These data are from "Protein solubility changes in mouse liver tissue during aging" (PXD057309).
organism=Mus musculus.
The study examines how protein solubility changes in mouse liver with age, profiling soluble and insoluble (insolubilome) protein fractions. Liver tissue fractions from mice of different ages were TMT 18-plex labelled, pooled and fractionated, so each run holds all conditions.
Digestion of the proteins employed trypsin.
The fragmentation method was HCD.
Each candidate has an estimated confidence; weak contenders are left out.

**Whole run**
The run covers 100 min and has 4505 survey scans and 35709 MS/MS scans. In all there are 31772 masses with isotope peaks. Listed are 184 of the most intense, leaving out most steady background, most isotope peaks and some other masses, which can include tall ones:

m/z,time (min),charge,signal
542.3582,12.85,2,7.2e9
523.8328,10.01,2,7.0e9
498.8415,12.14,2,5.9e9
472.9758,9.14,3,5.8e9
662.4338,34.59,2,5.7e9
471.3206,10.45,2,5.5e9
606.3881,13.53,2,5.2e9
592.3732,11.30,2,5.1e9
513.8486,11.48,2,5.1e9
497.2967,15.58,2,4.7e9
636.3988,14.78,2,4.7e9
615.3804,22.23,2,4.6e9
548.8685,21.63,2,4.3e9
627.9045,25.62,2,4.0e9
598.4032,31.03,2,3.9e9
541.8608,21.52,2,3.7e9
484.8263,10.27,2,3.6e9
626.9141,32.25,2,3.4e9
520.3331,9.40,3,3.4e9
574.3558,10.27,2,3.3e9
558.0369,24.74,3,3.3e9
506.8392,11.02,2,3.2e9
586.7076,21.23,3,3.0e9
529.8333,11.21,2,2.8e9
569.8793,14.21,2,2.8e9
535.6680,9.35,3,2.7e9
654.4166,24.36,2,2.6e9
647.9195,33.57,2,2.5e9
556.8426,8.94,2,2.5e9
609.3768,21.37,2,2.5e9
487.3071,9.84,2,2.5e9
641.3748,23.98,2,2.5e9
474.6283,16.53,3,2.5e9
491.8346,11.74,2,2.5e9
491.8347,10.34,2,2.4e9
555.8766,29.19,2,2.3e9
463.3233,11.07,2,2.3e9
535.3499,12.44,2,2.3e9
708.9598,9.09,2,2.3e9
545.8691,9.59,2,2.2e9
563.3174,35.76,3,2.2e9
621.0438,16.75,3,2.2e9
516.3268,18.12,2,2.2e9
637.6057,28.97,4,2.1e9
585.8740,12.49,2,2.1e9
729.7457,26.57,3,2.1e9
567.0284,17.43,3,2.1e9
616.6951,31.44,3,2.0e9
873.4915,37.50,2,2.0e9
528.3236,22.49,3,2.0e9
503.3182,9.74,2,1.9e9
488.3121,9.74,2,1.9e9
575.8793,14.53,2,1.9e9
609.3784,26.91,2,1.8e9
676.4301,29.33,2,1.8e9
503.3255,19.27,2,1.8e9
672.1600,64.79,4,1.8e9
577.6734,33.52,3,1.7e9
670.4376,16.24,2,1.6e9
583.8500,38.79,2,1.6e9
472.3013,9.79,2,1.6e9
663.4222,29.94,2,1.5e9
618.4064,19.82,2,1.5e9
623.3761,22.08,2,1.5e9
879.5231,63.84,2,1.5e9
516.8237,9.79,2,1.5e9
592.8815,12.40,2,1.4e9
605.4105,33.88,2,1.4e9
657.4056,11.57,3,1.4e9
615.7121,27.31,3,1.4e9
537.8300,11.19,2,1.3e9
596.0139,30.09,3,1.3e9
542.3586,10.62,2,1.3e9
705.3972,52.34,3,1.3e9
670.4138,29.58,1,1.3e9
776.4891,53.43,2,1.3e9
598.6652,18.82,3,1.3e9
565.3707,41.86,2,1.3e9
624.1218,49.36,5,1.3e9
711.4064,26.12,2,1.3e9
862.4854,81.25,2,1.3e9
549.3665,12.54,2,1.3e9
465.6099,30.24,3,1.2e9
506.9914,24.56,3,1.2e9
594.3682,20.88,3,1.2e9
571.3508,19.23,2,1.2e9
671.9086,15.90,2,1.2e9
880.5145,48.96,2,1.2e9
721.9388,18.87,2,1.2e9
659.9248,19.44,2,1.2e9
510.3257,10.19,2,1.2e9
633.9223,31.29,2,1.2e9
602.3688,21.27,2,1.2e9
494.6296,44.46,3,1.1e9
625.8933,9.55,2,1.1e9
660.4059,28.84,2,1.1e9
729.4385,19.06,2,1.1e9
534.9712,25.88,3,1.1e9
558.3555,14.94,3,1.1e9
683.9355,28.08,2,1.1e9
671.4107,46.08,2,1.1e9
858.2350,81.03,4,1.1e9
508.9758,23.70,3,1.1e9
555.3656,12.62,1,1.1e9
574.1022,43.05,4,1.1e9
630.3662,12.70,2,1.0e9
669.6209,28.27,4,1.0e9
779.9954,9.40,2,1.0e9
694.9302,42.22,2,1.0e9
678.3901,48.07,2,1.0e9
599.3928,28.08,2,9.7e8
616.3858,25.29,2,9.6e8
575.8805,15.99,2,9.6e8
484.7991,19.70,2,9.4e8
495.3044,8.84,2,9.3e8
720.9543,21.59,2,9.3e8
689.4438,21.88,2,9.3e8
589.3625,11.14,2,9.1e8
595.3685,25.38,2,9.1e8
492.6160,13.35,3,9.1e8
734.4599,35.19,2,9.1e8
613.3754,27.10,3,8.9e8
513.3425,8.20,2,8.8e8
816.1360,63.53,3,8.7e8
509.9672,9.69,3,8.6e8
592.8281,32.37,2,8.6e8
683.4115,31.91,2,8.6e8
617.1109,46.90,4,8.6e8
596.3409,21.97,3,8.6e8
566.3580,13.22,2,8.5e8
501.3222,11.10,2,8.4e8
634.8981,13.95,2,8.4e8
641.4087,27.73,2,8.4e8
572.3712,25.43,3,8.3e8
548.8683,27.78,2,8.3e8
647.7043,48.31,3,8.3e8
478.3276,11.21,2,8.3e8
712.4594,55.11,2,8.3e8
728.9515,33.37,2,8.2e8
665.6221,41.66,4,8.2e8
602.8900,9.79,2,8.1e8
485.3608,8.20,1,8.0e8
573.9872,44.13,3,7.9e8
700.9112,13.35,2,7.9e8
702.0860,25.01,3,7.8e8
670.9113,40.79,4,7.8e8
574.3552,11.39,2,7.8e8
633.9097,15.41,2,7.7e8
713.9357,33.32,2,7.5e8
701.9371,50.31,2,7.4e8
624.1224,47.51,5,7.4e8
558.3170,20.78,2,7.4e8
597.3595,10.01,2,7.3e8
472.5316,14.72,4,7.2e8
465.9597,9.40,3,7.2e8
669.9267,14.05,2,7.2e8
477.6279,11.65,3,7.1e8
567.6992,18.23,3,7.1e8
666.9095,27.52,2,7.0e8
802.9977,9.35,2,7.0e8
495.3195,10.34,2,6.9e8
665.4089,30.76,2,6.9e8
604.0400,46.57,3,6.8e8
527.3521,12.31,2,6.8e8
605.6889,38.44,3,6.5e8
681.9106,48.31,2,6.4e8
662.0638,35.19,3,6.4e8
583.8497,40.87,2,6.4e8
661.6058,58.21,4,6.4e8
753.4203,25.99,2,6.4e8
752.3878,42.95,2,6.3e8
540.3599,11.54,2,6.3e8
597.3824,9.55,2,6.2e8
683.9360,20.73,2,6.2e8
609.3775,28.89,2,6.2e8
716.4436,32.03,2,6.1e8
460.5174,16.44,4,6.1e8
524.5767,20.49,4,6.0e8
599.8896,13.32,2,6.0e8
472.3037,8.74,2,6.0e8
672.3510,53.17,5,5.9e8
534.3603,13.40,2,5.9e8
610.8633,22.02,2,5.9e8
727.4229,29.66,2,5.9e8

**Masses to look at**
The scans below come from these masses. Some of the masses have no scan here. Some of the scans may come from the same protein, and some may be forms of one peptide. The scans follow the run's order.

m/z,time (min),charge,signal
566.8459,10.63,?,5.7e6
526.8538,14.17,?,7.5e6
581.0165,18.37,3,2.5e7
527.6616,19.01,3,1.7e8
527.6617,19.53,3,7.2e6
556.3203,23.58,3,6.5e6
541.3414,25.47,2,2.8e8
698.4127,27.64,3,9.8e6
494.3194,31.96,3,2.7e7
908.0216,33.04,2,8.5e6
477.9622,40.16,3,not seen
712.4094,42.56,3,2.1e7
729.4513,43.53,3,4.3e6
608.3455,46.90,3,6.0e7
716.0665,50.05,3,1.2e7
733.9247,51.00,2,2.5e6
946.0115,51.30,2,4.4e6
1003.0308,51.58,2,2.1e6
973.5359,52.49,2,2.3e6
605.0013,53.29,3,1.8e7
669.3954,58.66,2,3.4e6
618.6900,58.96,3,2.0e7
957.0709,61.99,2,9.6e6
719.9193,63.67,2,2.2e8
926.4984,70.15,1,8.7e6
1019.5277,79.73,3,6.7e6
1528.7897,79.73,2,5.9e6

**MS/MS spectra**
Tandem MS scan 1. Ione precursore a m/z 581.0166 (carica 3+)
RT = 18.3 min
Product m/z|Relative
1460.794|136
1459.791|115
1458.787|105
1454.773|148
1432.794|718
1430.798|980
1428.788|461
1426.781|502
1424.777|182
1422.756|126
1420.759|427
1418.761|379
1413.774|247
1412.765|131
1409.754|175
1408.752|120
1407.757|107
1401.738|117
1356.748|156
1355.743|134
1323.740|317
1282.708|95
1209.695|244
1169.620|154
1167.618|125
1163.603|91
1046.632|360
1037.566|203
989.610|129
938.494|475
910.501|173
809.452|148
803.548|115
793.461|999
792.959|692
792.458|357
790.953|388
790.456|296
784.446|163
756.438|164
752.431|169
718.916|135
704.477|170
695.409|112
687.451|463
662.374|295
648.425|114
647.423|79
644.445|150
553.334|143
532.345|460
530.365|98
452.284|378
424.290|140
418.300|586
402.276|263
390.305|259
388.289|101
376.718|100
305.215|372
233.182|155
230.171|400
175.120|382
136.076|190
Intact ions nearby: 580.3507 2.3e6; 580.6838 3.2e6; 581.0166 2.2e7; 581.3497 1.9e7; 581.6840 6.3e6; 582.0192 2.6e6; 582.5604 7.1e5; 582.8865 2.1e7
Plausible peptides: {"[TMTpro]-INYGGEVPK[TMTpro]R": "99%"}
Source protein: SEC14-like protein 4 (Sec14l4, Q8R0F9)
Annotation: 136.076 immonium Y | 175.120 y1 | 305.215 tag ion | 390.305 a1 | 402.276 y4²⁺ | 418.300 b1 | 532.345 b2 | 662.374 y9²⁺ | 687.451 y3-NH3 | 695.409 b3 | 704.477 y3 | 752.431 b4 | 803.548 y4 | 809.452 b5 | 910.501 a6 | 938.494 b6 | 989.610 y6 | 1037.566 b7 | 1046.632 y7 | 1209.695 y8 | 1323.740 y9

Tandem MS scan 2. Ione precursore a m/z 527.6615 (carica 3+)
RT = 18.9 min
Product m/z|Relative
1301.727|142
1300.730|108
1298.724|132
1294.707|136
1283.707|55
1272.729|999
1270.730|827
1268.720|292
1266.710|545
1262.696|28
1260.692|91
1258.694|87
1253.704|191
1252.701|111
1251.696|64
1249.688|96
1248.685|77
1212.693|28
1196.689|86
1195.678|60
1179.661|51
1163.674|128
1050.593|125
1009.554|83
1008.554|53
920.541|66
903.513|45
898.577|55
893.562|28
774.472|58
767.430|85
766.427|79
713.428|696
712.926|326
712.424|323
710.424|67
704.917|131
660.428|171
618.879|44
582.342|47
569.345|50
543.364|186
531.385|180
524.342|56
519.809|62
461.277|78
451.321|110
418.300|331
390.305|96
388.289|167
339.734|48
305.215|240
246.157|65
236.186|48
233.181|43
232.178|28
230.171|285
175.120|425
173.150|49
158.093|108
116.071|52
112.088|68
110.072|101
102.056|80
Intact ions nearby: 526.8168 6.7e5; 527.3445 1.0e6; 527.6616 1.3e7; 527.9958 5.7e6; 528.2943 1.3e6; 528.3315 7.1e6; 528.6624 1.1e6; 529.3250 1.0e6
Plausible peptides: {"[TMTpro]-LLENEK[TMTpro]AR": "99%"}
Source protein: 3-ketoacyl-CoA thiolase B, peroxisomal (Acaa1b, Q8VCH0)
Annotation: 102.056 immonium E | 112.088 immonium R-NH3 | 158.093 y1-NH3 | 175.120 y1 | 246.157 y2 | 305.215 tag ion | 339.734 y3²⁺ | 390.305 a1 | 418.300 b1 | 461.277 y5²⁺ | 531.385 b2 | 582.342 y7²⁺ | 660.428 b3 | 774.472 b4 | 903.513 b5 | 1050.593 y6 | 1163.674 y7

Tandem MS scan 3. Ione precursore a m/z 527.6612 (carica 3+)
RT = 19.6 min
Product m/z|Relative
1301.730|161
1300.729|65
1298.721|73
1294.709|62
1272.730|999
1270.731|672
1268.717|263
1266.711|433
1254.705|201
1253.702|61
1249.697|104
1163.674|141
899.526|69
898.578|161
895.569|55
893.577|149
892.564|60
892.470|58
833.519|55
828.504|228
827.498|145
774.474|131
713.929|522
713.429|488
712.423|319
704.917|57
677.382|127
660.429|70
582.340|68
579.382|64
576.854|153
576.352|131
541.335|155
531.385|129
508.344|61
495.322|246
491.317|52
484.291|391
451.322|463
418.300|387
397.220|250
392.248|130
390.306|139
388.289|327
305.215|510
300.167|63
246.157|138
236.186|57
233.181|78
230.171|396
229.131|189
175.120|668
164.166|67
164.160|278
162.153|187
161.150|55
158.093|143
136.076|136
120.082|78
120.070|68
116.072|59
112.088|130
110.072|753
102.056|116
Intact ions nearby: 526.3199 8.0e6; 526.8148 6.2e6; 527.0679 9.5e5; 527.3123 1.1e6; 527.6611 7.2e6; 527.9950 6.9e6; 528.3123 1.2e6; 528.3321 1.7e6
The same precursor as scan 2. Shared peaks include that scan's b1, b2, b3, b4, y1, y2, y7 and y7²⁺.
Plausible peptides: {"[TMTpro]-LLENEK[TMTpro]AR": "99%"}
Source protein: 3-ketoacyl-CoA thiolase B, peroxisomal (Acaa1b, Q8VCH0)
Annotation: 102.056 immonium E | 112.088 immonium R-NH3 | 158.093 y1-NH3 | 175.120 y1 | 229.131 y2-NH3 | 246.157 y2 | 305.215 tag ion | 390.306 a1 | 418.300 b1 | 531.385 b2 | 582.340 y7²⁺ | 660.429 b3 | 774.474 b4 | 1163.674 y7

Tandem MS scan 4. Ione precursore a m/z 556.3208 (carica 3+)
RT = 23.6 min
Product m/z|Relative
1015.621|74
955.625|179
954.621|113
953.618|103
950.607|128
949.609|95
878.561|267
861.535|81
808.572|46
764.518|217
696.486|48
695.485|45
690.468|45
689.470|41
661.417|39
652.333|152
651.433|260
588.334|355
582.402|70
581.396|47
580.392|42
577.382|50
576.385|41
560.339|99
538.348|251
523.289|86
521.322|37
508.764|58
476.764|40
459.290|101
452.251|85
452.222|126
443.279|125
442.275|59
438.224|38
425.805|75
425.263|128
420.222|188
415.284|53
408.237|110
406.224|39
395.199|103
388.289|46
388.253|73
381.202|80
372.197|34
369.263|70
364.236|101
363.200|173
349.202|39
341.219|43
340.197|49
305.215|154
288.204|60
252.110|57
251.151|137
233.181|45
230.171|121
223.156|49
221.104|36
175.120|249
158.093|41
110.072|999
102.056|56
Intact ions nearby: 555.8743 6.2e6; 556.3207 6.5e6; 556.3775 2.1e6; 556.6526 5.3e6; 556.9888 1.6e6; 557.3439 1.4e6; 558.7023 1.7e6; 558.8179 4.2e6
Plausible peptides: {"[TMTpro]-M[Oxidation]AEHNLLLHLR": "99%"}
Source protein: Endoribonuclease LACTB2 (Lactb2, Q99KR3)
Annotation: 102.056 immonium E | 110.072 immonium H | 158.093 y1-NH3 | 175.120 y1 | 223.156 internal LH-CO | 251.151 internal LH | 252.110 internal HN | 288.204 y2 | 305.215 tag ion | 341.219 internal NLL | 364.236 internal LLH | 395.199 b4²⁺ | 408.237 y3-NH3 | 425.263 y3 | 452.222 b5²⁺ | 452.251 b1 | 459.290 b2-CH4SO | 508.764 b6²⁺ | 521.322 y4-NH3 | 523.289 b2 | 538.348 y4 | 588.334 b3-CH4SO | 651.433 y5 | 652.333 b3 | 764.518 y6 | 861.535 y7-NH3 | 878.561 y7 | 1015.621 y8

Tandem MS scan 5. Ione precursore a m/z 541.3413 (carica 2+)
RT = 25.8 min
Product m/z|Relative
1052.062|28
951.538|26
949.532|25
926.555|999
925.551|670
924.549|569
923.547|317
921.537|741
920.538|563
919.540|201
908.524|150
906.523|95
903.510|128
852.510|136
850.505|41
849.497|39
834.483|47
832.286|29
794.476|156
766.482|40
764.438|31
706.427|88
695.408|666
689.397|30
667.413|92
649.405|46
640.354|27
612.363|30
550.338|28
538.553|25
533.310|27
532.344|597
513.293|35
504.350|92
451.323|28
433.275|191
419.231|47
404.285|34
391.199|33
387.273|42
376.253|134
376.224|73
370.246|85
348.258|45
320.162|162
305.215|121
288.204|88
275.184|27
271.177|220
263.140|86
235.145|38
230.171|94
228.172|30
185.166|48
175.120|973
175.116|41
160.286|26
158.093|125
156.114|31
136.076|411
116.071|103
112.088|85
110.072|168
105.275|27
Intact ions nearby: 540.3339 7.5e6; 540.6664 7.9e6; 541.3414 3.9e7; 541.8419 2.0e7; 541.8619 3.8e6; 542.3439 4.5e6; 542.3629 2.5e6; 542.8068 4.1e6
Plausible peptides: {"[TMTpro]-AGVYVLR": "99%"}
Source protein: SEC14-like protein 4 (Sec14l4, Q8R0F9)
Annotation: 112.088 immonium R-NH3 | 136.076 immonium Y | 158.093 y1-NH3 | 175.120 y1 | 271.177 y2-NH3 | 288.204 y2 | 305.215 tag ion | 320.162 internal GVY | 348.258 a1 | 370.246 y3-NH3 | 376.224 internal YVL | 376.253 b1 | 387.273 y3 | 419.231 internal GVYV | 433.275 b2 | 504.350 a3 | 532.344 b3 | 533.310 y4-NH3 | 550.338 y4 | 649.405 y5 | 667.413 a4 | 689.397 y6-NH3 | 695.408 b4 | 706.427 y6 | 766.482 a5 | 794.476 b5

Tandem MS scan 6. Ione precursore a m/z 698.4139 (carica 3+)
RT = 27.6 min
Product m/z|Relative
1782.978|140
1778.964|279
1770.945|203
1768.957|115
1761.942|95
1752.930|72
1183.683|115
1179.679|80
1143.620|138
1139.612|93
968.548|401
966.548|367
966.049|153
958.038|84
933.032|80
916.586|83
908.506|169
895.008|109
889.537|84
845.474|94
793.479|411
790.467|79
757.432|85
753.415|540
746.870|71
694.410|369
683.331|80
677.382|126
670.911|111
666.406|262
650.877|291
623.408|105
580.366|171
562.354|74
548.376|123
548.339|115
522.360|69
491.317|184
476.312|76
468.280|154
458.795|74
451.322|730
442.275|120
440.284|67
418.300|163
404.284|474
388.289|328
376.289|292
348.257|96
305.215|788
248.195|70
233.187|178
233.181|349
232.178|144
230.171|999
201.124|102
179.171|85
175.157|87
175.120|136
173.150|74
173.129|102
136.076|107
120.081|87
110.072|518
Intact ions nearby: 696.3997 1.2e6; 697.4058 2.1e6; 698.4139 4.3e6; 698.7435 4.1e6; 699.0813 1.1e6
Plausible peptides: {"[TMTpro]-VSFDK[TMTpro]DVNEK[TMTpro]": "99%"}
Source protein: Signal transducer and activator of transcription (Stat1, A0A087WSP5)
Annotation: 120.081 immonium F | 305.215 tag ion | 376.289 a1 | 404.284 b1 | 451.322 y1 | 491.317 b2 | 562.354 y2-H2O | 580.366 y2 | 650.877 b6²⁺ | 670.911 y6²⁺ | 677.382 y3-NH3 | 694.410 y3 | 753.415 b4 | 757.432 b8²⁺ | 793.479 y4 | 845.474 y9²⁺ | 908.506 y5

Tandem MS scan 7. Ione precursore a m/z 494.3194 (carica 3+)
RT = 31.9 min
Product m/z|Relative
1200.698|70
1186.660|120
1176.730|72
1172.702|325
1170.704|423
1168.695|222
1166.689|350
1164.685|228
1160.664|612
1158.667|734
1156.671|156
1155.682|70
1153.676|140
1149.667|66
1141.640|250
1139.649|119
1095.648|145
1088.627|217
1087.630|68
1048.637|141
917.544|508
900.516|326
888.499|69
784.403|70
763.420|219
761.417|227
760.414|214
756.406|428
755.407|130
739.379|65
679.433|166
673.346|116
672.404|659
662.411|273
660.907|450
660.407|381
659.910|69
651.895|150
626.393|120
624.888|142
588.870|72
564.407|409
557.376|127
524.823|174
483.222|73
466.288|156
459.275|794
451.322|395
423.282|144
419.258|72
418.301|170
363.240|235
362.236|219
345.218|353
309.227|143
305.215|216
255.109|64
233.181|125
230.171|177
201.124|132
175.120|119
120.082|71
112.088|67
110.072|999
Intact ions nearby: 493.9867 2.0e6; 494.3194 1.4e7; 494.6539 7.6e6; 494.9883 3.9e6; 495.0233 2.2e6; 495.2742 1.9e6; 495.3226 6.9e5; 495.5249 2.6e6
Plausible peptides: {"[TMTpro]-IRDIDLK[TMTpro]": "99%"}
Source protein: Serine/arginine-rich splicing factor 1 (Srsf1, Q6PDM2) (or a close relative)
Annotation: 112.088 immonium R-NH3 | 305.215 tag ion | 345.218 b3²⁺ | 418.301 b1 | 451.322 y1 | 459.275 b5²⁺ | 557.376 b2-NH3 | 564.407 y2 | 662.411 y3-NH3 | 672.404 b3-NH3 | 679.433 y3 | 900.516 b5-NH3 | 917.544 b5

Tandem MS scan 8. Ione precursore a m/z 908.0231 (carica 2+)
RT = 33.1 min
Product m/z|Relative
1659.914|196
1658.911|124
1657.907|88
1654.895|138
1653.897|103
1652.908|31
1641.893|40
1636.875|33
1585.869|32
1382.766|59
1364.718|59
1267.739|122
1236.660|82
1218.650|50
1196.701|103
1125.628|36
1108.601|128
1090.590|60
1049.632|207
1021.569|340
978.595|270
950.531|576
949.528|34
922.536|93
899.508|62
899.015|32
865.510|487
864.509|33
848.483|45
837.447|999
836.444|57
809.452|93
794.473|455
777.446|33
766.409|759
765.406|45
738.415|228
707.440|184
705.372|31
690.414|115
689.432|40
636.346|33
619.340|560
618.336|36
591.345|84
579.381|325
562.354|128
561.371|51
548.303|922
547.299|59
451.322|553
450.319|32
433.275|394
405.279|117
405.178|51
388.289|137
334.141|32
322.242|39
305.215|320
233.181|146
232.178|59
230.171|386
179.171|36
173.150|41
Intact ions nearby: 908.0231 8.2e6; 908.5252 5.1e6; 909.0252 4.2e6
Plausible peptides: {"[TMTpro]-QDAFALASQQK[TMTpro]": "99%"}
Source protein: 3-ketoacyl-CoA thiolase B, peroxisomal (Acaa1b, Q8VCH0)
Annotation: 305.215 tag ion | 334.141 internal DAF | 405.178 internal DAFA | 405.279 a1 | 433.275 b1 | 451.322 y1 | 548.303 b2 | 561.371 y2-H2O | 562.354 y2-NH3 | 579.381 y2 | 591.345 a3 | 619.340 b3 | 689.432 y3-H2O | 690.414 y3-NH3 | 707.440 y3 | 738.415 a4 | 766.409 b4 | 777.446 y4-NH3 | 794.473 y4 | 809.452 a5 | 837.447 b5 | 848.483 y5-NH3 | 865.510 y5 | 899.015 precursor-H2O²⁺ | 899.508 precursor-NH3²⁺ | 922.536 a6 | 950.531 b6 | 978.595 y6 | 1021.569 b7 | 1049.632 y7 | 1090.590 b8-H2O | 1108.601 b8 | 1196.701 y8 | 1218.650 b9-H2O | 1236.660 b9 | 1267.739 y9 | 1364.718 b10 | 1382.766 y10

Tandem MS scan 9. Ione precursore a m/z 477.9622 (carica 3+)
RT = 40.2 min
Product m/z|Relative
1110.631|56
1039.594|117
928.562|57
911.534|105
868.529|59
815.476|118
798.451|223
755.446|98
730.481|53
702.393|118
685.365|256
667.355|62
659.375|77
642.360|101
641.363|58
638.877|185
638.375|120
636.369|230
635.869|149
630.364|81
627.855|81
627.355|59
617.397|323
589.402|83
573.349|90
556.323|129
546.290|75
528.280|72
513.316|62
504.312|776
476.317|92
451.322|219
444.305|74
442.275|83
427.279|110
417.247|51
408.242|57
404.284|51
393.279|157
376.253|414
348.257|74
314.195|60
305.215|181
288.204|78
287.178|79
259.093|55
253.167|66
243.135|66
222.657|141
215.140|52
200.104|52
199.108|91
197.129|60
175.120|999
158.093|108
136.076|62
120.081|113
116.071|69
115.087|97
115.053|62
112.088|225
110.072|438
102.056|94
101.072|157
Plausible peptides: {"[TMTpro]-AQLLEELRR": "99%"}
Source protein: Probable thioesterase PNKD (Pnkd, Q69ZP3)
Annotation: 101.072 immonium Q | 102.056 immonium E | 112.088 immonium R-NH3 | 158.093 y1-NH3 | 175.120 y1 | 215.140 internal LE-CO | 222.657 y3²⁺ | 243.135 internal LE | 259.093 internal EE | 287.178 y4²⁺ | 305.215 tag ion | 314.195 y2-NH3 | 348.257 a1 | 376.253 b1 | 408.242 y6²⁺ | 427.279 y3-NH3 | 444.305 y3 | 476.317 a2 | 504.312 b2 | 528.280 internal EELR | 556.323 y4-NH3 | 573.349 y4 | 589.402 a3 | 617.397 b3 | 685.365 y5-NH3 | 702.393 y5 | 730.481 b4 | 798.451 y6-NH3 | 815.476 y6 | 911.534 y7-NH3 | 928.562 y7 | 1039.594 y8-NH3

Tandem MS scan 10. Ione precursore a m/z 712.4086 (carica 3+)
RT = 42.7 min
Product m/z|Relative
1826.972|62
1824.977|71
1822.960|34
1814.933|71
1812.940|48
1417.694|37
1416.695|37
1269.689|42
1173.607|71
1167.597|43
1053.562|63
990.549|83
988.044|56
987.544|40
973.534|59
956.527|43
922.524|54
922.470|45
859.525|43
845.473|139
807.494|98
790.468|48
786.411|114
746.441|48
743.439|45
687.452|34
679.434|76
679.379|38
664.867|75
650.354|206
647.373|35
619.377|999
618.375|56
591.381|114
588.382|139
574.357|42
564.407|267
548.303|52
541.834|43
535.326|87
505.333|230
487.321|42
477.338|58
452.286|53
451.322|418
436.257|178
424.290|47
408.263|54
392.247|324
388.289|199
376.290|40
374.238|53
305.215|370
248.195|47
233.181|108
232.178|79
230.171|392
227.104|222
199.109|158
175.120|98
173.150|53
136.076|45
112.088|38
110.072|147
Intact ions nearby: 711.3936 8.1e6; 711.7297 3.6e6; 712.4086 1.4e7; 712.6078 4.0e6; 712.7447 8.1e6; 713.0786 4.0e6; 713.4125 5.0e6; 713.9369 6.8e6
Plausible peptides: {"[TMTpro]-MVDK[TMTpro]MDQDLK[TMTpro]": "99%"}
Source protein: Synaptosomal-associated protein 29 (Snap29, Q9ERB0)
Annotation: 305.215 tag ion | 408.263 a1 | 436.257 b1 | 451.322 y1 | 535.326 b2 | 541.834 b4²⁺ | 564.407 y2 | 650.354 b3 | 664.867 b6²⁺ | 679.379 internal DK[TMTpro]M | 679.434 y3 | 743.439 y7²⁺ | 786.411 b8²⁺ | 790.468 y4-NH3 | 807.494 y4 | 922.524 y5 | 1053.562 y6

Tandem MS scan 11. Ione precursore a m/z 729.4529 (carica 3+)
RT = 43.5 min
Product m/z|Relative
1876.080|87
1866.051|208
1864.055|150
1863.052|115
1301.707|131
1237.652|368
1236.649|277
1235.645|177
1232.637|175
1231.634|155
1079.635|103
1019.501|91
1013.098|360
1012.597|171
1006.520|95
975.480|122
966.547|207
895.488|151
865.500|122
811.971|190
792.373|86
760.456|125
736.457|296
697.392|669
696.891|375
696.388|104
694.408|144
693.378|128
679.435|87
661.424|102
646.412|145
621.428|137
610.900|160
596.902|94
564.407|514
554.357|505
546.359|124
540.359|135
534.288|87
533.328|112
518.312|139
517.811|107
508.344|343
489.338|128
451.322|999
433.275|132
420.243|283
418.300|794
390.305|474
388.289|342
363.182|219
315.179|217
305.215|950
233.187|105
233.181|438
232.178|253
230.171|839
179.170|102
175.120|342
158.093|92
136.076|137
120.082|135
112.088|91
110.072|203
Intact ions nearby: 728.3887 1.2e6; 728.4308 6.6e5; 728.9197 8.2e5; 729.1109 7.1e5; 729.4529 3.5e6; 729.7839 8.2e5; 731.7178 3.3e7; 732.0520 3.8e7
Plausible peptides: {"[TMTpro]-IK[TMTpro]QEITEGDLK[TMTpro]": "98%"}
Source protein: Ras-responsive element-binding protein 1 (Rreb1, Q3UH06)
Annotation: 305.215 tag ion | 390.305 a1 | 418.300 b1 | 451.322 y1 | 554.357 b4²⁺ | 564.407 y2 | 610.900 b5²⁺ | 661.424 b6²⁺ | 679.435 y3 | 736.457 y4 | 811.971 b9²⁺ | 865.500 y5 | 966.547 y6 | 1079.635 y7

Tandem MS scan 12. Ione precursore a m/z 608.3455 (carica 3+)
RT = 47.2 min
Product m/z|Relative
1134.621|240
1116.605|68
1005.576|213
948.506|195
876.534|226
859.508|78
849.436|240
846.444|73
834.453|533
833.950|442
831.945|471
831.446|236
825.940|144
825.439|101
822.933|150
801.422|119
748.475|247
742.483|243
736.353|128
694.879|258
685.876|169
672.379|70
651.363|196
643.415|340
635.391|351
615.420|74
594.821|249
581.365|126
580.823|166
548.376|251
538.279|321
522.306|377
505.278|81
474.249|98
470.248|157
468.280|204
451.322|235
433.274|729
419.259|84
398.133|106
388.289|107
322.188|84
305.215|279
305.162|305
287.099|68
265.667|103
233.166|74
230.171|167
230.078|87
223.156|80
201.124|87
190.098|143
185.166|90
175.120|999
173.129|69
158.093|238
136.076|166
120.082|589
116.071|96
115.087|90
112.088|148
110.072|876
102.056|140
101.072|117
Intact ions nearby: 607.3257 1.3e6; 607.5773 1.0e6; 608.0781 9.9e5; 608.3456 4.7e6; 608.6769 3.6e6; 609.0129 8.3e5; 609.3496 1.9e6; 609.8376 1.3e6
Plausible peptides: {"[TMTpro]-NNREEQIISLFR": "99%"}
Source protein: Endoribonuclease LACTB2 (Lactb2, Q99KR3)
Annotation: 101.072 immonium Q | 102.056 immonium E | 112.088 immonium R-NH3 | 120.082 immonium F | 158.093 y1-NH3 | 173.129 internal IS-CO | 175.120 y1 | 201.124 internal IS | 305.162 y2-NH3 | 305.215 tag ion | 322.188 y2 | 419.259 b1 | 474.249 b5²⁺ | 505.278 y4-NH3 | 522.306 y4 | 538.279 b6²⁺ | 594.821 b7²⁺ | 635.391 y5 | 651.363 b8²⁺ | 672.379 b3-NH3 | 685.876 b9-H2O²⁺ | 694.879 b9²⁺ | 748.475 y6 | 801.422 b4-NH3 | 859.508 y7-NH3 | 876.534 y7 | 1005.576 y8 | 1116.605 y9-H2O | 1134.621 y9

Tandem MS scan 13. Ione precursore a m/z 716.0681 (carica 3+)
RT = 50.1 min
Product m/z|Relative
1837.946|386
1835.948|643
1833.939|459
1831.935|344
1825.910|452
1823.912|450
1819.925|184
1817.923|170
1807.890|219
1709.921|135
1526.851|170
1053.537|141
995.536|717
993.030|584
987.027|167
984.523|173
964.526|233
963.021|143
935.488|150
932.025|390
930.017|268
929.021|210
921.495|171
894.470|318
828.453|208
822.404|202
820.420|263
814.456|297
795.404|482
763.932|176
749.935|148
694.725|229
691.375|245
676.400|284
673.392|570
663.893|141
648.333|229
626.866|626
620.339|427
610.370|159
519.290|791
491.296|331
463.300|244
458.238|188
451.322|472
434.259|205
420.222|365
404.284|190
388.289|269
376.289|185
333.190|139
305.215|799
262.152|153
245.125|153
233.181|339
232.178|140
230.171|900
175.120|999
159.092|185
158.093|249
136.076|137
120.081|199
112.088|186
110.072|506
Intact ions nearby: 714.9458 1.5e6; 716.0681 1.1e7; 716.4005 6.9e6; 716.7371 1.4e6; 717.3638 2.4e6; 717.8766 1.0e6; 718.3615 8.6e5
Plausible peptides: {"[TMTpro]-WEAEK[TMTpro]VFEVSASR": "99%"}
Source protein: Leucine--tRNA ligase, cytoplasmic (Lars1, Q8BMJ2)
Annotation: 112.088 immonium R-NH3 | 120.081 immonium F | 158.093 y1-NH3 | 159.092 immonium W | 175.120 y1 | 245.125 y2-NH3 | 262.152 y2 | 305.215 tag ion | 333.190 y3 | 420.222 y4 | 463.300 a1 | 491.296 b1 | 519.290 y5 | 620.339 b2 | 626.866 b5²⁺ | 648.333 y6 | 663.893 y9²⁺ | 676.400 b6²⁺ | 691.375 b3 | 749.935 b7²⁺ | 763.932 y11²⁺ | 795.404 y7 | 814.456 b8²⁺ | 820.420 b4 | 828.453 y12²⁺ | 894.470 y8 | 1526.851 y11

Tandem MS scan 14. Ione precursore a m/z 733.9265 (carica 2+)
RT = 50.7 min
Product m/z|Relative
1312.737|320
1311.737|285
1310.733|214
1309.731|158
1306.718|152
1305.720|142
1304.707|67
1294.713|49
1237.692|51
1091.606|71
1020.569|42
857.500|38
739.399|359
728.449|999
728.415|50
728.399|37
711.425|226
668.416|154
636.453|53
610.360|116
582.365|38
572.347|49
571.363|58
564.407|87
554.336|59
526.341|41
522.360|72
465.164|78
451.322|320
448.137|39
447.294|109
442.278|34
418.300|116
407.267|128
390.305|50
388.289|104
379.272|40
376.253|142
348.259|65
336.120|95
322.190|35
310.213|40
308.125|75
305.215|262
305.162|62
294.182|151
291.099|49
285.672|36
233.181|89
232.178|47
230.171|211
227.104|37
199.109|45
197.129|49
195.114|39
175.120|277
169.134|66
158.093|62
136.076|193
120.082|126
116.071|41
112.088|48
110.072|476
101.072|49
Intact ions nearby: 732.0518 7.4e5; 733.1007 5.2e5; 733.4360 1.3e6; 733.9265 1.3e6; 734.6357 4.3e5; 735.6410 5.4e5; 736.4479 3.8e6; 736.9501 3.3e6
Plausible peptides: {"[TMTpro]-AAYEPPVLFR": "99%"}
Source protein: Biogenesis of lysosome-related organelles complex 1 subunit 4 (Bloc1s4, Q8VED2)
Annotation: 112.088 immonium R-NH3 | 120.082 immonium F | 136.076 immonium Y | 158.093 y1-NH3 | 175.120 y1 | 294.182 internal PPV | 305.162 y2-NH3 | 305.215 tag ion | 310.213 internal PVL | 322.190 y2 | 348.259 a1 | 376.253 b1 | 407.267 internal PPVL | 447.294 b2 | 554.336 internal PPVLF | 582.365 a3 | 610.360 b3 | 711.425 y6-NH3 | 728.449 y6 | 739.399 b4 | 857.500 y7 | 1020.569 y8 | 1091.606 y9

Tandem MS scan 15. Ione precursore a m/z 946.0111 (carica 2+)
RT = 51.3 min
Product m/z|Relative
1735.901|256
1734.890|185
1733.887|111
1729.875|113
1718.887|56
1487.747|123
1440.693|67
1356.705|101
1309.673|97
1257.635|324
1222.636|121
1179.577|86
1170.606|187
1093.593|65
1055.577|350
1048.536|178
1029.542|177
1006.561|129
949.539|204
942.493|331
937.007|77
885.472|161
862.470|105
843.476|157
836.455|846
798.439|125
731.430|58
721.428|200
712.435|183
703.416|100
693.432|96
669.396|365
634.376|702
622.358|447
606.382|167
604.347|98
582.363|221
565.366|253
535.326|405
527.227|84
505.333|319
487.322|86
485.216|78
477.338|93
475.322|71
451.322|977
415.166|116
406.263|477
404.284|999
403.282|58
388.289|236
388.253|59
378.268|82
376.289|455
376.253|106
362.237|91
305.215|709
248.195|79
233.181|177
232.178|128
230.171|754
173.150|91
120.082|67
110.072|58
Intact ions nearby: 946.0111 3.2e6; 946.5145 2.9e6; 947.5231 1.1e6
Plausible peptides: {"[TMTpro]-TVEPMGEMFNK[TMTpro]": "99%"}
Source protein: Apolipoprotein A-IV (Apoa4, P06728)
Annotation: 120.082 immonium F | 305.215 tag ion | 378.268 a1 | 406.263 b1 | 415.166 internal EPMG | 451.322 y1 | 477.338 a2 | 487.322 b2-H2O | 505.333 b2 | 565.366 y2 | 606.382 a3 | 634.376 b3 | 712.435 y3 | 731.430 b4 | 843.476 y4 | 862.470 b5 | 937.007 precursor-H2O²⁺ | 1029.542 y6 | 1048.536 b7 | 1179.577 b8 | 1257.635 y8 | 1440.693 b10

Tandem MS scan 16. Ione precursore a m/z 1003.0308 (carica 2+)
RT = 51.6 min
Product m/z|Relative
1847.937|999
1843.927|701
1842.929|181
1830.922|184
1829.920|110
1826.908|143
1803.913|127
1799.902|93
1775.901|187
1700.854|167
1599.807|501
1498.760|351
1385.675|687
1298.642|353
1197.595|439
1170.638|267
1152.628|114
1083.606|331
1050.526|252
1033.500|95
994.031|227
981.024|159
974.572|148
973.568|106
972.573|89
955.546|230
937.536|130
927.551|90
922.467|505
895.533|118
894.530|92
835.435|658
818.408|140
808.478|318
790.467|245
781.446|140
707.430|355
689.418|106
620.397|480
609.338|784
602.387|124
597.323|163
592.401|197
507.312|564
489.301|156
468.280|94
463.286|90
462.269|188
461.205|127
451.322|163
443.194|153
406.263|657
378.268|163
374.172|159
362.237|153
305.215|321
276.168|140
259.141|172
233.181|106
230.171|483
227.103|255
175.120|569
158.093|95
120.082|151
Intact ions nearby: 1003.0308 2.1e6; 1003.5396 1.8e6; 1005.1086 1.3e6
Plausible peptides: {"[TMTpro]-TTLSTFQSPEFSVTR": "90%"}
Source protein: Sorting nexin-5 (Snx5, Q9D8U8)
Annotation: 120.082 immonium F | 158.093 y1-NH3 | 175.120 y1 | 227.103 internal PE | 259.141 y2-NH3 | 276.168 y2 | 305.215 tag ion | 374.172 internal PEF | 378.268 a1 | 406.263 b1 | 461.205 internal SPEF | 462.269 y4 | 489.301 b2-H2O | 507.312 b2 | 592.401 a3 | 602.387 b3-H2O | 609.338 y5 | 620.397 b3 | 689.418 b4-H2O | 707.430 b4 | 790.467 b5-H2O | 808.478 b5 | 818.408 y7-NH3 | 835.435 y7 | 922.467 y8 | 927.551 a6 | 937.536 b6-H2O | 955.546 b6 | 994.031 precursor-H2O²⁺ | 1033.500 y9-NH3 | 1050.526 y9 | 1083.606 b7 | 1152.628 b8-H2O | 1170.638 b8 | 1197.595 y10 | 1298.642 y11 | 1385.675 y12 | 1498.760 y13 | 1599.807 y14

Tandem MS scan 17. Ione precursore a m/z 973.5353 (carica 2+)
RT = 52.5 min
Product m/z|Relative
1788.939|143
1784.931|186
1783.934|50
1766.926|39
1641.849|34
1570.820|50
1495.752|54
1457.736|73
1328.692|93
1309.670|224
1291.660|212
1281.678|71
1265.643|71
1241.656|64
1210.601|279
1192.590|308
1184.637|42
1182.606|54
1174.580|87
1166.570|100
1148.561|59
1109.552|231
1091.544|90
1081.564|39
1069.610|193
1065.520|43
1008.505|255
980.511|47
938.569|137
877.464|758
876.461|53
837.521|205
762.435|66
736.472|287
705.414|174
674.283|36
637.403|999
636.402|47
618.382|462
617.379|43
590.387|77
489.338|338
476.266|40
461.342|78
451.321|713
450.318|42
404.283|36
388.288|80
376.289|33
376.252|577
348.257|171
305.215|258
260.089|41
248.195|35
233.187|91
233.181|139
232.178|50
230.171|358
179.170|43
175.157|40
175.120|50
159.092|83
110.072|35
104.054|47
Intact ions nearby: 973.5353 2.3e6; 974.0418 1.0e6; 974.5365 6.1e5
Plausible peptides: {"[TMTpro]-ALESGDMTTVWK[TMTpro]": "99%"}
Source protein: Ras GTPase-activating-like protein IQGAP1 (Iqgap1, Q9JKF1)
Annotation: 104.054 immonium M | 159.092 immonium W | 260.089 internal SGD | 305.215 tag ion | 348.257 a1 | 376.252 b1 | 451.321 y1 | 461.342 a2 | 489.338 b2 | 590.387 a3 | 618.382 b3 | 637.403 y2 | 705.414 b4 | 736.472 y3 | 762.435 b5 | 837.521 y4 | 877.464 b6 | 938.569 y5 | 980.511 a7 | 1008.505 b7 | 1069.610 y6 | 1081.564 a8 | 1091.544 b8-H2O | 1109.552 b8 | 1182.606 a9 | 1184.637 y7 | 1192.590 b9-H2O | 1210.601 b9 | 1241.656 y8 | 1281.678 a10 | 1291.660 b10-H2O | 1309.670 b10 | 1328.692 y9 | 1457.736 y10 | 1495.752 b11 | 1570.820 y11

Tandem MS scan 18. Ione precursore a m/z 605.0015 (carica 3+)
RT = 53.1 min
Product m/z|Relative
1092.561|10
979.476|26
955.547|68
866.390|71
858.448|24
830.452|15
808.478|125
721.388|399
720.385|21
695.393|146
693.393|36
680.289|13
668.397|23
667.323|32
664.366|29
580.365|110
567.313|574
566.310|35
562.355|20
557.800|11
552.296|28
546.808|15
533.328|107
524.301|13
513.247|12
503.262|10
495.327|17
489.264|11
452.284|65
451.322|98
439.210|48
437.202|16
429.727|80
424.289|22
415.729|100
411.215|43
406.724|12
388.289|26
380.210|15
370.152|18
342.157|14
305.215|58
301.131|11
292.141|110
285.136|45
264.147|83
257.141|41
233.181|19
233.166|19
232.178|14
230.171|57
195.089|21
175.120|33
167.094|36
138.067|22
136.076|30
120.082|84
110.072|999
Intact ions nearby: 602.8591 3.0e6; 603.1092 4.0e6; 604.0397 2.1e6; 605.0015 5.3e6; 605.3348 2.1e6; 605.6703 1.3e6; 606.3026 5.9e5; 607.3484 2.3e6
Plausible peptides: {"[TMTpro]-FDPGHFLDEK[TMTpro]": "99%"}
Source protein: Cytochrome P450 2C70 (Cyp2c70, Q91W64)
Annotation: 110.072 immonium H | 120.082 immonium F | 167.094 internal GH-CO | 195.089 internal GH | 257.141 internal HF-CO | 285.136 internal HF | 292.141 internal PGH | 305.215 tag ion | 342.157 internal GHF | 424.289 a1 | 429.727 b5²⁺ | 439.210 internal PGHF | 451.322 y1 | 452.284 b1 | 503.262 b6²⁺ | 513.247 internal HFLD | 546.808 y6²⁺ | 552.296 internal PGHFL | 562.355 y2-H2O | 566.310 y7-H2O²⁺ | 567.313 b2 | 580.365 y2 | 664.366 b3 | 667.323 internal PGHFLD | 693.393 a4 | 695.393 y3 | 721.388 b4 | 808.478 y4 | 830.452 a5 | 858.448 b5 | 955.547 y5

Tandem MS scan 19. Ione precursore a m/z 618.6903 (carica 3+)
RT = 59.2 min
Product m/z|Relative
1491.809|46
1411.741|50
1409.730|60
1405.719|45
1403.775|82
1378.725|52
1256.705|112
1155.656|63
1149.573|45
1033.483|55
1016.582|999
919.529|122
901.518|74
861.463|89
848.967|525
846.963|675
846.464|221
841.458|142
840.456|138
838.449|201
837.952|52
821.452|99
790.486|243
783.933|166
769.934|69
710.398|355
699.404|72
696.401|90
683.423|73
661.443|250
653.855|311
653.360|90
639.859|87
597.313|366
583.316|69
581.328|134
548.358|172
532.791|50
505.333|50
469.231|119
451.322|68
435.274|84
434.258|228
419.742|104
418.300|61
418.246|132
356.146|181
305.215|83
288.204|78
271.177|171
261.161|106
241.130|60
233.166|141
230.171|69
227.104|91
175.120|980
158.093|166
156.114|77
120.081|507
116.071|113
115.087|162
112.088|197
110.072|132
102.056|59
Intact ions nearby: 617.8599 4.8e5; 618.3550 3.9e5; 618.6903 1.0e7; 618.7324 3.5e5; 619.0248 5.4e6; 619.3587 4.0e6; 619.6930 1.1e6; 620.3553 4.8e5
Plausible peptides: {"[TMTpro]-EFTRPEEIIFLR": "99%"}
Source protein: Fibulin-1 (Fbln1, Q08879)
Annotation: 102.056 immonium E | 112.088 immonium R-NH3 | 120.081 immonium F | 158.093 y1-NH3 | 175.120 y1 | 227.104 internal PE | 233.166 internal IF-CO | 261.161 internal IF | 271.177 y2-NH3 | 288.204 y2 | 305.215 tag ion | 356.146 internal PEE | 418.246 y3-NH3 | 419.742 b4²⁺ | 434.258 b1 | 435.274 y3 | 469.231 internal PEEI | 532.791 b6²⁺ | 548.358 y4 | 581.328 b2 | 597.313 b7²⁺ | 653.855 b8²⁺ | 661.443 y5 | 710.398 b9²⁺ | 783.933 b10²⁺ | 790.486 y6 | 821.452 b4-NH3 | 901.518 y7-H2O | 919.529 y7 | 1016.582 y8 | 1155.656 y9-NH3 | 1256.705 y10-NH3 | 1403.775 y11-NH3

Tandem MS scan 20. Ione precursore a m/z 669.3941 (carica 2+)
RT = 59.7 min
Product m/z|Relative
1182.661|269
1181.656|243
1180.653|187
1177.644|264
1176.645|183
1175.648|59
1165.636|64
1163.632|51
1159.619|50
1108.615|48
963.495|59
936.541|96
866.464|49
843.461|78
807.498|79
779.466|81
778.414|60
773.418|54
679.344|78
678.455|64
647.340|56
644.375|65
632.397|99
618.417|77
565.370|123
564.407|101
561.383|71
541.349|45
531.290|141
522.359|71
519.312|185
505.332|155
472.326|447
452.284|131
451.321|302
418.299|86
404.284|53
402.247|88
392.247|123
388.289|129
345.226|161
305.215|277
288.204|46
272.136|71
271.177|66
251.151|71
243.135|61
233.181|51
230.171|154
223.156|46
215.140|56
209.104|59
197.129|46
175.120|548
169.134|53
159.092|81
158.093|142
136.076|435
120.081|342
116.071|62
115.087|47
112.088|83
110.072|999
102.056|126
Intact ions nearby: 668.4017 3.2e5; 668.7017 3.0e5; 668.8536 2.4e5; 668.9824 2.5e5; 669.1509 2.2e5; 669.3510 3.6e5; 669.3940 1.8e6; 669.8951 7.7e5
Plausible peptides: {"[TMTpro]-FILEEINR": "99%"}
Source protein: Cytochrome P450 2C70 (Cyp2c70, Q91W64)
Annotation: 102.056 immonium E | 112.088 immonium R-NH3 | 120.081 immonium F | 158.093 y1-NH3 | 175.120 y1 | 272.136 y2-NH3 | 305.215 tag ion | 402.247 y3 | 452.284 b1 | 531.290 y4 | 565.370 b2 | 678.455 b3 | 773.418 y6 | 807.498 b4 | 936.541 b5

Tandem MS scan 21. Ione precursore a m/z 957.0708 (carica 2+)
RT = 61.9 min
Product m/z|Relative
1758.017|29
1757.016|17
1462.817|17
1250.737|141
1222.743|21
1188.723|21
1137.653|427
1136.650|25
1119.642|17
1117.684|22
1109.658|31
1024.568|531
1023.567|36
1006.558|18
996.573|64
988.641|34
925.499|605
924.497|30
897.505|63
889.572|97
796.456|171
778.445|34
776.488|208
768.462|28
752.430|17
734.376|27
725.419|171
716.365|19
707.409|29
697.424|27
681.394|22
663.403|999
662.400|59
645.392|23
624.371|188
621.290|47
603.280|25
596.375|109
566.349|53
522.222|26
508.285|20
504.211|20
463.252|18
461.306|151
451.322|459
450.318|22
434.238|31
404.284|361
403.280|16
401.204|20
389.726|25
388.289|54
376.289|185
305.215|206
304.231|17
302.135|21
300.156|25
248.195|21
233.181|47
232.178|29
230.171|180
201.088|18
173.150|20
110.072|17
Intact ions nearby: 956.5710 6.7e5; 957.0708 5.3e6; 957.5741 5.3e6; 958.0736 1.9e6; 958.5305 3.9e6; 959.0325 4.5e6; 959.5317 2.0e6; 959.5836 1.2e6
Plausible peptides: {"[TMTpro]-VGYTAEVLLPDK[TMTpro]": "99%"}
Source protein: SEC14-like protein 4 (Sec14l4, Q8R0F9)
Annotation: 201.088 internal AE | 300.156 internal AEV | 302.135 internal TAE | 305.215 tag ion | 376.289 a1 | 401.204 internal TAEV | 404.284 b1 | 451.322 y1 | 461.306 b2 | 566.349 y2 | 596.375 a3 | 624.371 b3 | 645.392 y9²⁺ | 663.403 y3 | 697.424 a4 | 707.409 b4-H2O | 725.419 b4 | 768.462 a5 | 776.488 y4 | 778.445 b5-H2O | 796.456 b5 | 889.572 y5 | 897.505 a6 | 925.499 b6 | 988.641 y6 | 996.573 a7 | 1006.558 b7-H2O | 1024.568 b7 | 1109.658 a8 | 1117.684 y7 | 1119.642 b8-H2O | 1137.653 b8 | 1188.723 y8 | 1222.743 a9 | 1250.737 b9 | 1462.817 b11

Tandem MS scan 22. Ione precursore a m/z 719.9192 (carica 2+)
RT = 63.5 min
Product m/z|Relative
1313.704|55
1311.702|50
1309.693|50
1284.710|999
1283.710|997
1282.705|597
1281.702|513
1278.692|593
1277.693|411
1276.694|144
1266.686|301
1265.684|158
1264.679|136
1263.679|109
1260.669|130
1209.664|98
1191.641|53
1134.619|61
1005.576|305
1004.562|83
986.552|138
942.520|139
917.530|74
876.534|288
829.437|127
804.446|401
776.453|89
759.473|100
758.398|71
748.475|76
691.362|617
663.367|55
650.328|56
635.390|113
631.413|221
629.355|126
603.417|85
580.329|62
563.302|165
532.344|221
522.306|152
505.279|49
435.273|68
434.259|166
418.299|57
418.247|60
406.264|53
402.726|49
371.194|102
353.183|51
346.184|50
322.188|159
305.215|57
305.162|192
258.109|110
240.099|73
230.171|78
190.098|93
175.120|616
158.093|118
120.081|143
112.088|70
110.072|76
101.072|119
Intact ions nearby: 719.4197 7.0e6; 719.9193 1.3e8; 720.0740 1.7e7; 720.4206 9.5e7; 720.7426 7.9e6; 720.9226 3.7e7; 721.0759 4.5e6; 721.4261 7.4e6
Against scan 12, the neutral mass is about 384.19 Da lighter. The peaks in common include that scan's y1, y2, y4, y5, y6, y7 and y8.
Plausible peptides: {"[TMTpro]-EEQIISLFR": "99%"}
Source protein: Endoribonuclease LACTB2 (Lactb2, Q99KR3)
Annotation: 101.072 immonium Q | 112.088 immonium R-NH3 | 120.081 immonium F | 158.093 y1-NH3 | 175.120 y1 | 305.162 y2-NH3 | 305.215 tag ion | 322.188 y2 | 353.183 internal EQI-H2O | 371.194 internal EQI | 406.264 a1 | 418.247 y3-NH3 | 434.259 b1 | 435.273 y3 | 505.279 y4-NH3 | 522.306 y4 | 563.302 b2 | 635.390 y5 | 663.367 a3 | 691.362 b3 | 748.475 y6 | 776.453 a4 | 804.446 b4 | 876.534 y7 | 917.530 b5 | 986.552 b6-H2O | 1004.562 b6 | 1005.576 y8
Probably co-isolated: [TMTpro]-IGGVQQDTILAEGLHFR, charge 3, m/z 720.07; its peaks: 532.344 b3 | 629.355 y5 | 631.413 b4 | 758.398 y6 | 759.473 b5 | 829.437 y7 | 942.520 y8

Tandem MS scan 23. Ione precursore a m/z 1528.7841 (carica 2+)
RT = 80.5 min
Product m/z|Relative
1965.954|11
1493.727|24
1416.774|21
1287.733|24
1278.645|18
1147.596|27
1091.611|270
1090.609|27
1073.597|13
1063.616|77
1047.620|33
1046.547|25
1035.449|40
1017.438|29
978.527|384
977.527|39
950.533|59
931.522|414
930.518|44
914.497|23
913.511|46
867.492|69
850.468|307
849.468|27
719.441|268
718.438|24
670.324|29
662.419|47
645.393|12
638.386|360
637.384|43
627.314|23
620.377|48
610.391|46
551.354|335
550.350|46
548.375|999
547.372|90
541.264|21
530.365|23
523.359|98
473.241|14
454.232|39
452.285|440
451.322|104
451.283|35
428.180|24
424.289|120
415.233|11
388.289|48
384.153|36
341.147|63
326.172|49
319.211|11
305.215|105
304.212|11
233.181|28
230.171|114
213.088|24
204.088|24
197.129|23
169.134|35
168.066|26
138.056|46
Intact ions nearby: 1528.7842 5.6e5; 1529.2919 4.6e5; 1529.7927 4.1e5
Plausible peptides: {"[TMTpro]-FVSPDQLPVEFGGTMTDPDGNPK[TMTpro]": "99%"}
Source protein: SEC14-like protein 4 (Sec14l4, Q8R0F9)
Annotation: 169.134 internal PV-CO | 197.129 internal PV | 213.088 internal PD | 305.215 tag ion | 326.172 internal PVE | 341.147 internal PDQ | 384.153 internal PDGN | 424.289 a1 | 428.180 internal SPDQ | 451.322 y1 | 452.285 b1 | 454.232 internal PDQL | 473.241 internal PVEF | 523.359 a2 | 530.365 y2-H2O | 548.375 y2 | 551.354 b2 | 610.391 a3 | 620.377 b3-H2O | 638.386 b3 | 645.393 y3-NH3 | 662.419 y3 | 719.441 y4 | 850.468 b5 | 913.511 y6-H2O | 914.497 y6-NH3 | 931.522 y6 | 950.533 a6 | 978.527 b6 | 1046.547 y7 | 1063.616 a7 | 1073.597 b7-H2O | 1091.611 b7 | 1147.596 y8 | 1278.645 y9 | 1287.733 b9 | 1416.774 b10 | 1493.727 y12 | 1965.954 y16

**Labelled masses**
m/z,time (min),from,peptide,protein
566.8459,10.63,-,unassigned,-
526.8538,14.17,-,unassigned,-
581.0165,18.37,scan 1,[TMTpro]-INYGGEVPK[TMTpro]R,Sec14l4
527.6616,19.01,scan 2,[TMTpro]-LLENEK[TMTpro]AR,Acaa1b
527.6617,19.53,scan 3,[TMTpro]-LLENEK[TMTpro]AR,Acaa1b
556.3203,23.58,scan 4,[TMTpro]-M[Oxidation]AEHNLLLHLR,Lactb2
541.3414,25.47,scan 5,[TMTpro]-AGVYVLR,Sec14l4
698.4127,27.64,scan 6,[TMTpro]-VSFDK[TMTpro]DVNEK[TMTpro],Stat1
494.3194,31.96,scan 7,[TMTpro]-IRDIDLK[TMTpro],Srsf1 (or a close relative)
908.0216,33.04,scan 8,[TMTpro]-QDAFALASQQK[TMTpro],Acaa1b
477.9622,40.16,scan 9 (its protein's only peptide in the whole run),[TMTpro]-AQLLEELRR,Pnkd (rests on one peptide)
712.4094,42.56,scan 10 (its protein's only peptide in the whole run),[TMTpro]-MVDK[TMTpro]MDQDLK[TMTpro],Snap29 (rests on one peptide)
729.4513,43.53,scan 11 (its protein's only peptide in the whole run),[TMTpro]-IK[TMTpro]QEITEGDLK[TMTpro],Rreb1 (rests on one peptide)
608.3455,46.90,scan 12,[TMTpro]-NNREEQIISLFR,Lactb2
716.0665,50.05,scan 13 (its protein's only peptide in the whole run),[TMTpro]-WEAEK[TMTpro]VFEVSASR,Lars1 (rests on one peptide)
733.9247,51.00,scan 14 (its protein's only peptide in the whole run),[TMTpro]-AAYEPPVLFR,Bloc1s4 (rests on one peptide)
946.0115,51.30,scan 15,[TMTpro]-TVEPMGEMFNK[TMTpro],Apoa4
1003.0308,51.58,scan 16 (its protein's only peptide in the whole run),[TMTpro]-TTLSTFQSPEFSVTR,Snx5 (rests on one peptide)
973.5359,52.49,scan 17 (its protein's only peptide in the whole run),[TMTpro]-ALESGDMTTVWK[TMTpro],Iqgap1 (rests on one peptide)
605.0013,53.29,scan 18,[TMTpro]-FDPGHFLDEK[TMTpro],Cyp2c70
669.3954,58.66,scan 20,[TMTpro]-FILEEINR,Cyp2c70
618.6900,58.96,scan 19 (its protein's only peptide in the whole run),[TMTpro]-EFTRPEEIIFLR,Fbln1 (rests on one peptide)
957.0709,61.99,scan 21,[TMTpro]-VGYTAEVLLPDK[TMTpro],Sec14l4
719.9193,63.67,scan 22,[TMTpro]-EEQIISLFR,Lactb2
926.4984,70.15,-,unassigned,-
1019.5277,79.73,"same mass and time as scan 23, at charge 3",[TMTpro]-FVSPDQLPVEFGGTMTDPDGNPK[TMTpro],Sec14l4
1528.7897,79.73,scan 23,[TMTpro]-FVSPDQLPVEFGGTMTDPDGNPK[TMTpro],Sec14l4

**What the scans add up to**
- Scans 1, 5, 21 and 23: 4 peptides of SEC14-like protein 4 (Sec14l4, Q8R0F9). These scans cover residues 231-253, 258-267, 358-364 and 377-388 of its 403 residues.
- Scans 2, 3 and 8: 2 peptides of 3-ketoacyl-CoA thiolase B, peroxisomal (Acaa1b, Q8VCH0). These scans cover residues 168-175 and 199-209 of its 424 residues.
- Scans 4, 12 and 22: 3 peptides of Endoribonuclease LACTB2 (Lactb2, Q99KR3). These scans cover residues 218-229 and 256-266 of its 288 residues.
- Scans 18 and 20: 2 peptides of Cytochrome P450 2C70 (Cyp2c70, Q91W64). These scans cover residues 242-249 and 406-415 of its 489 residues.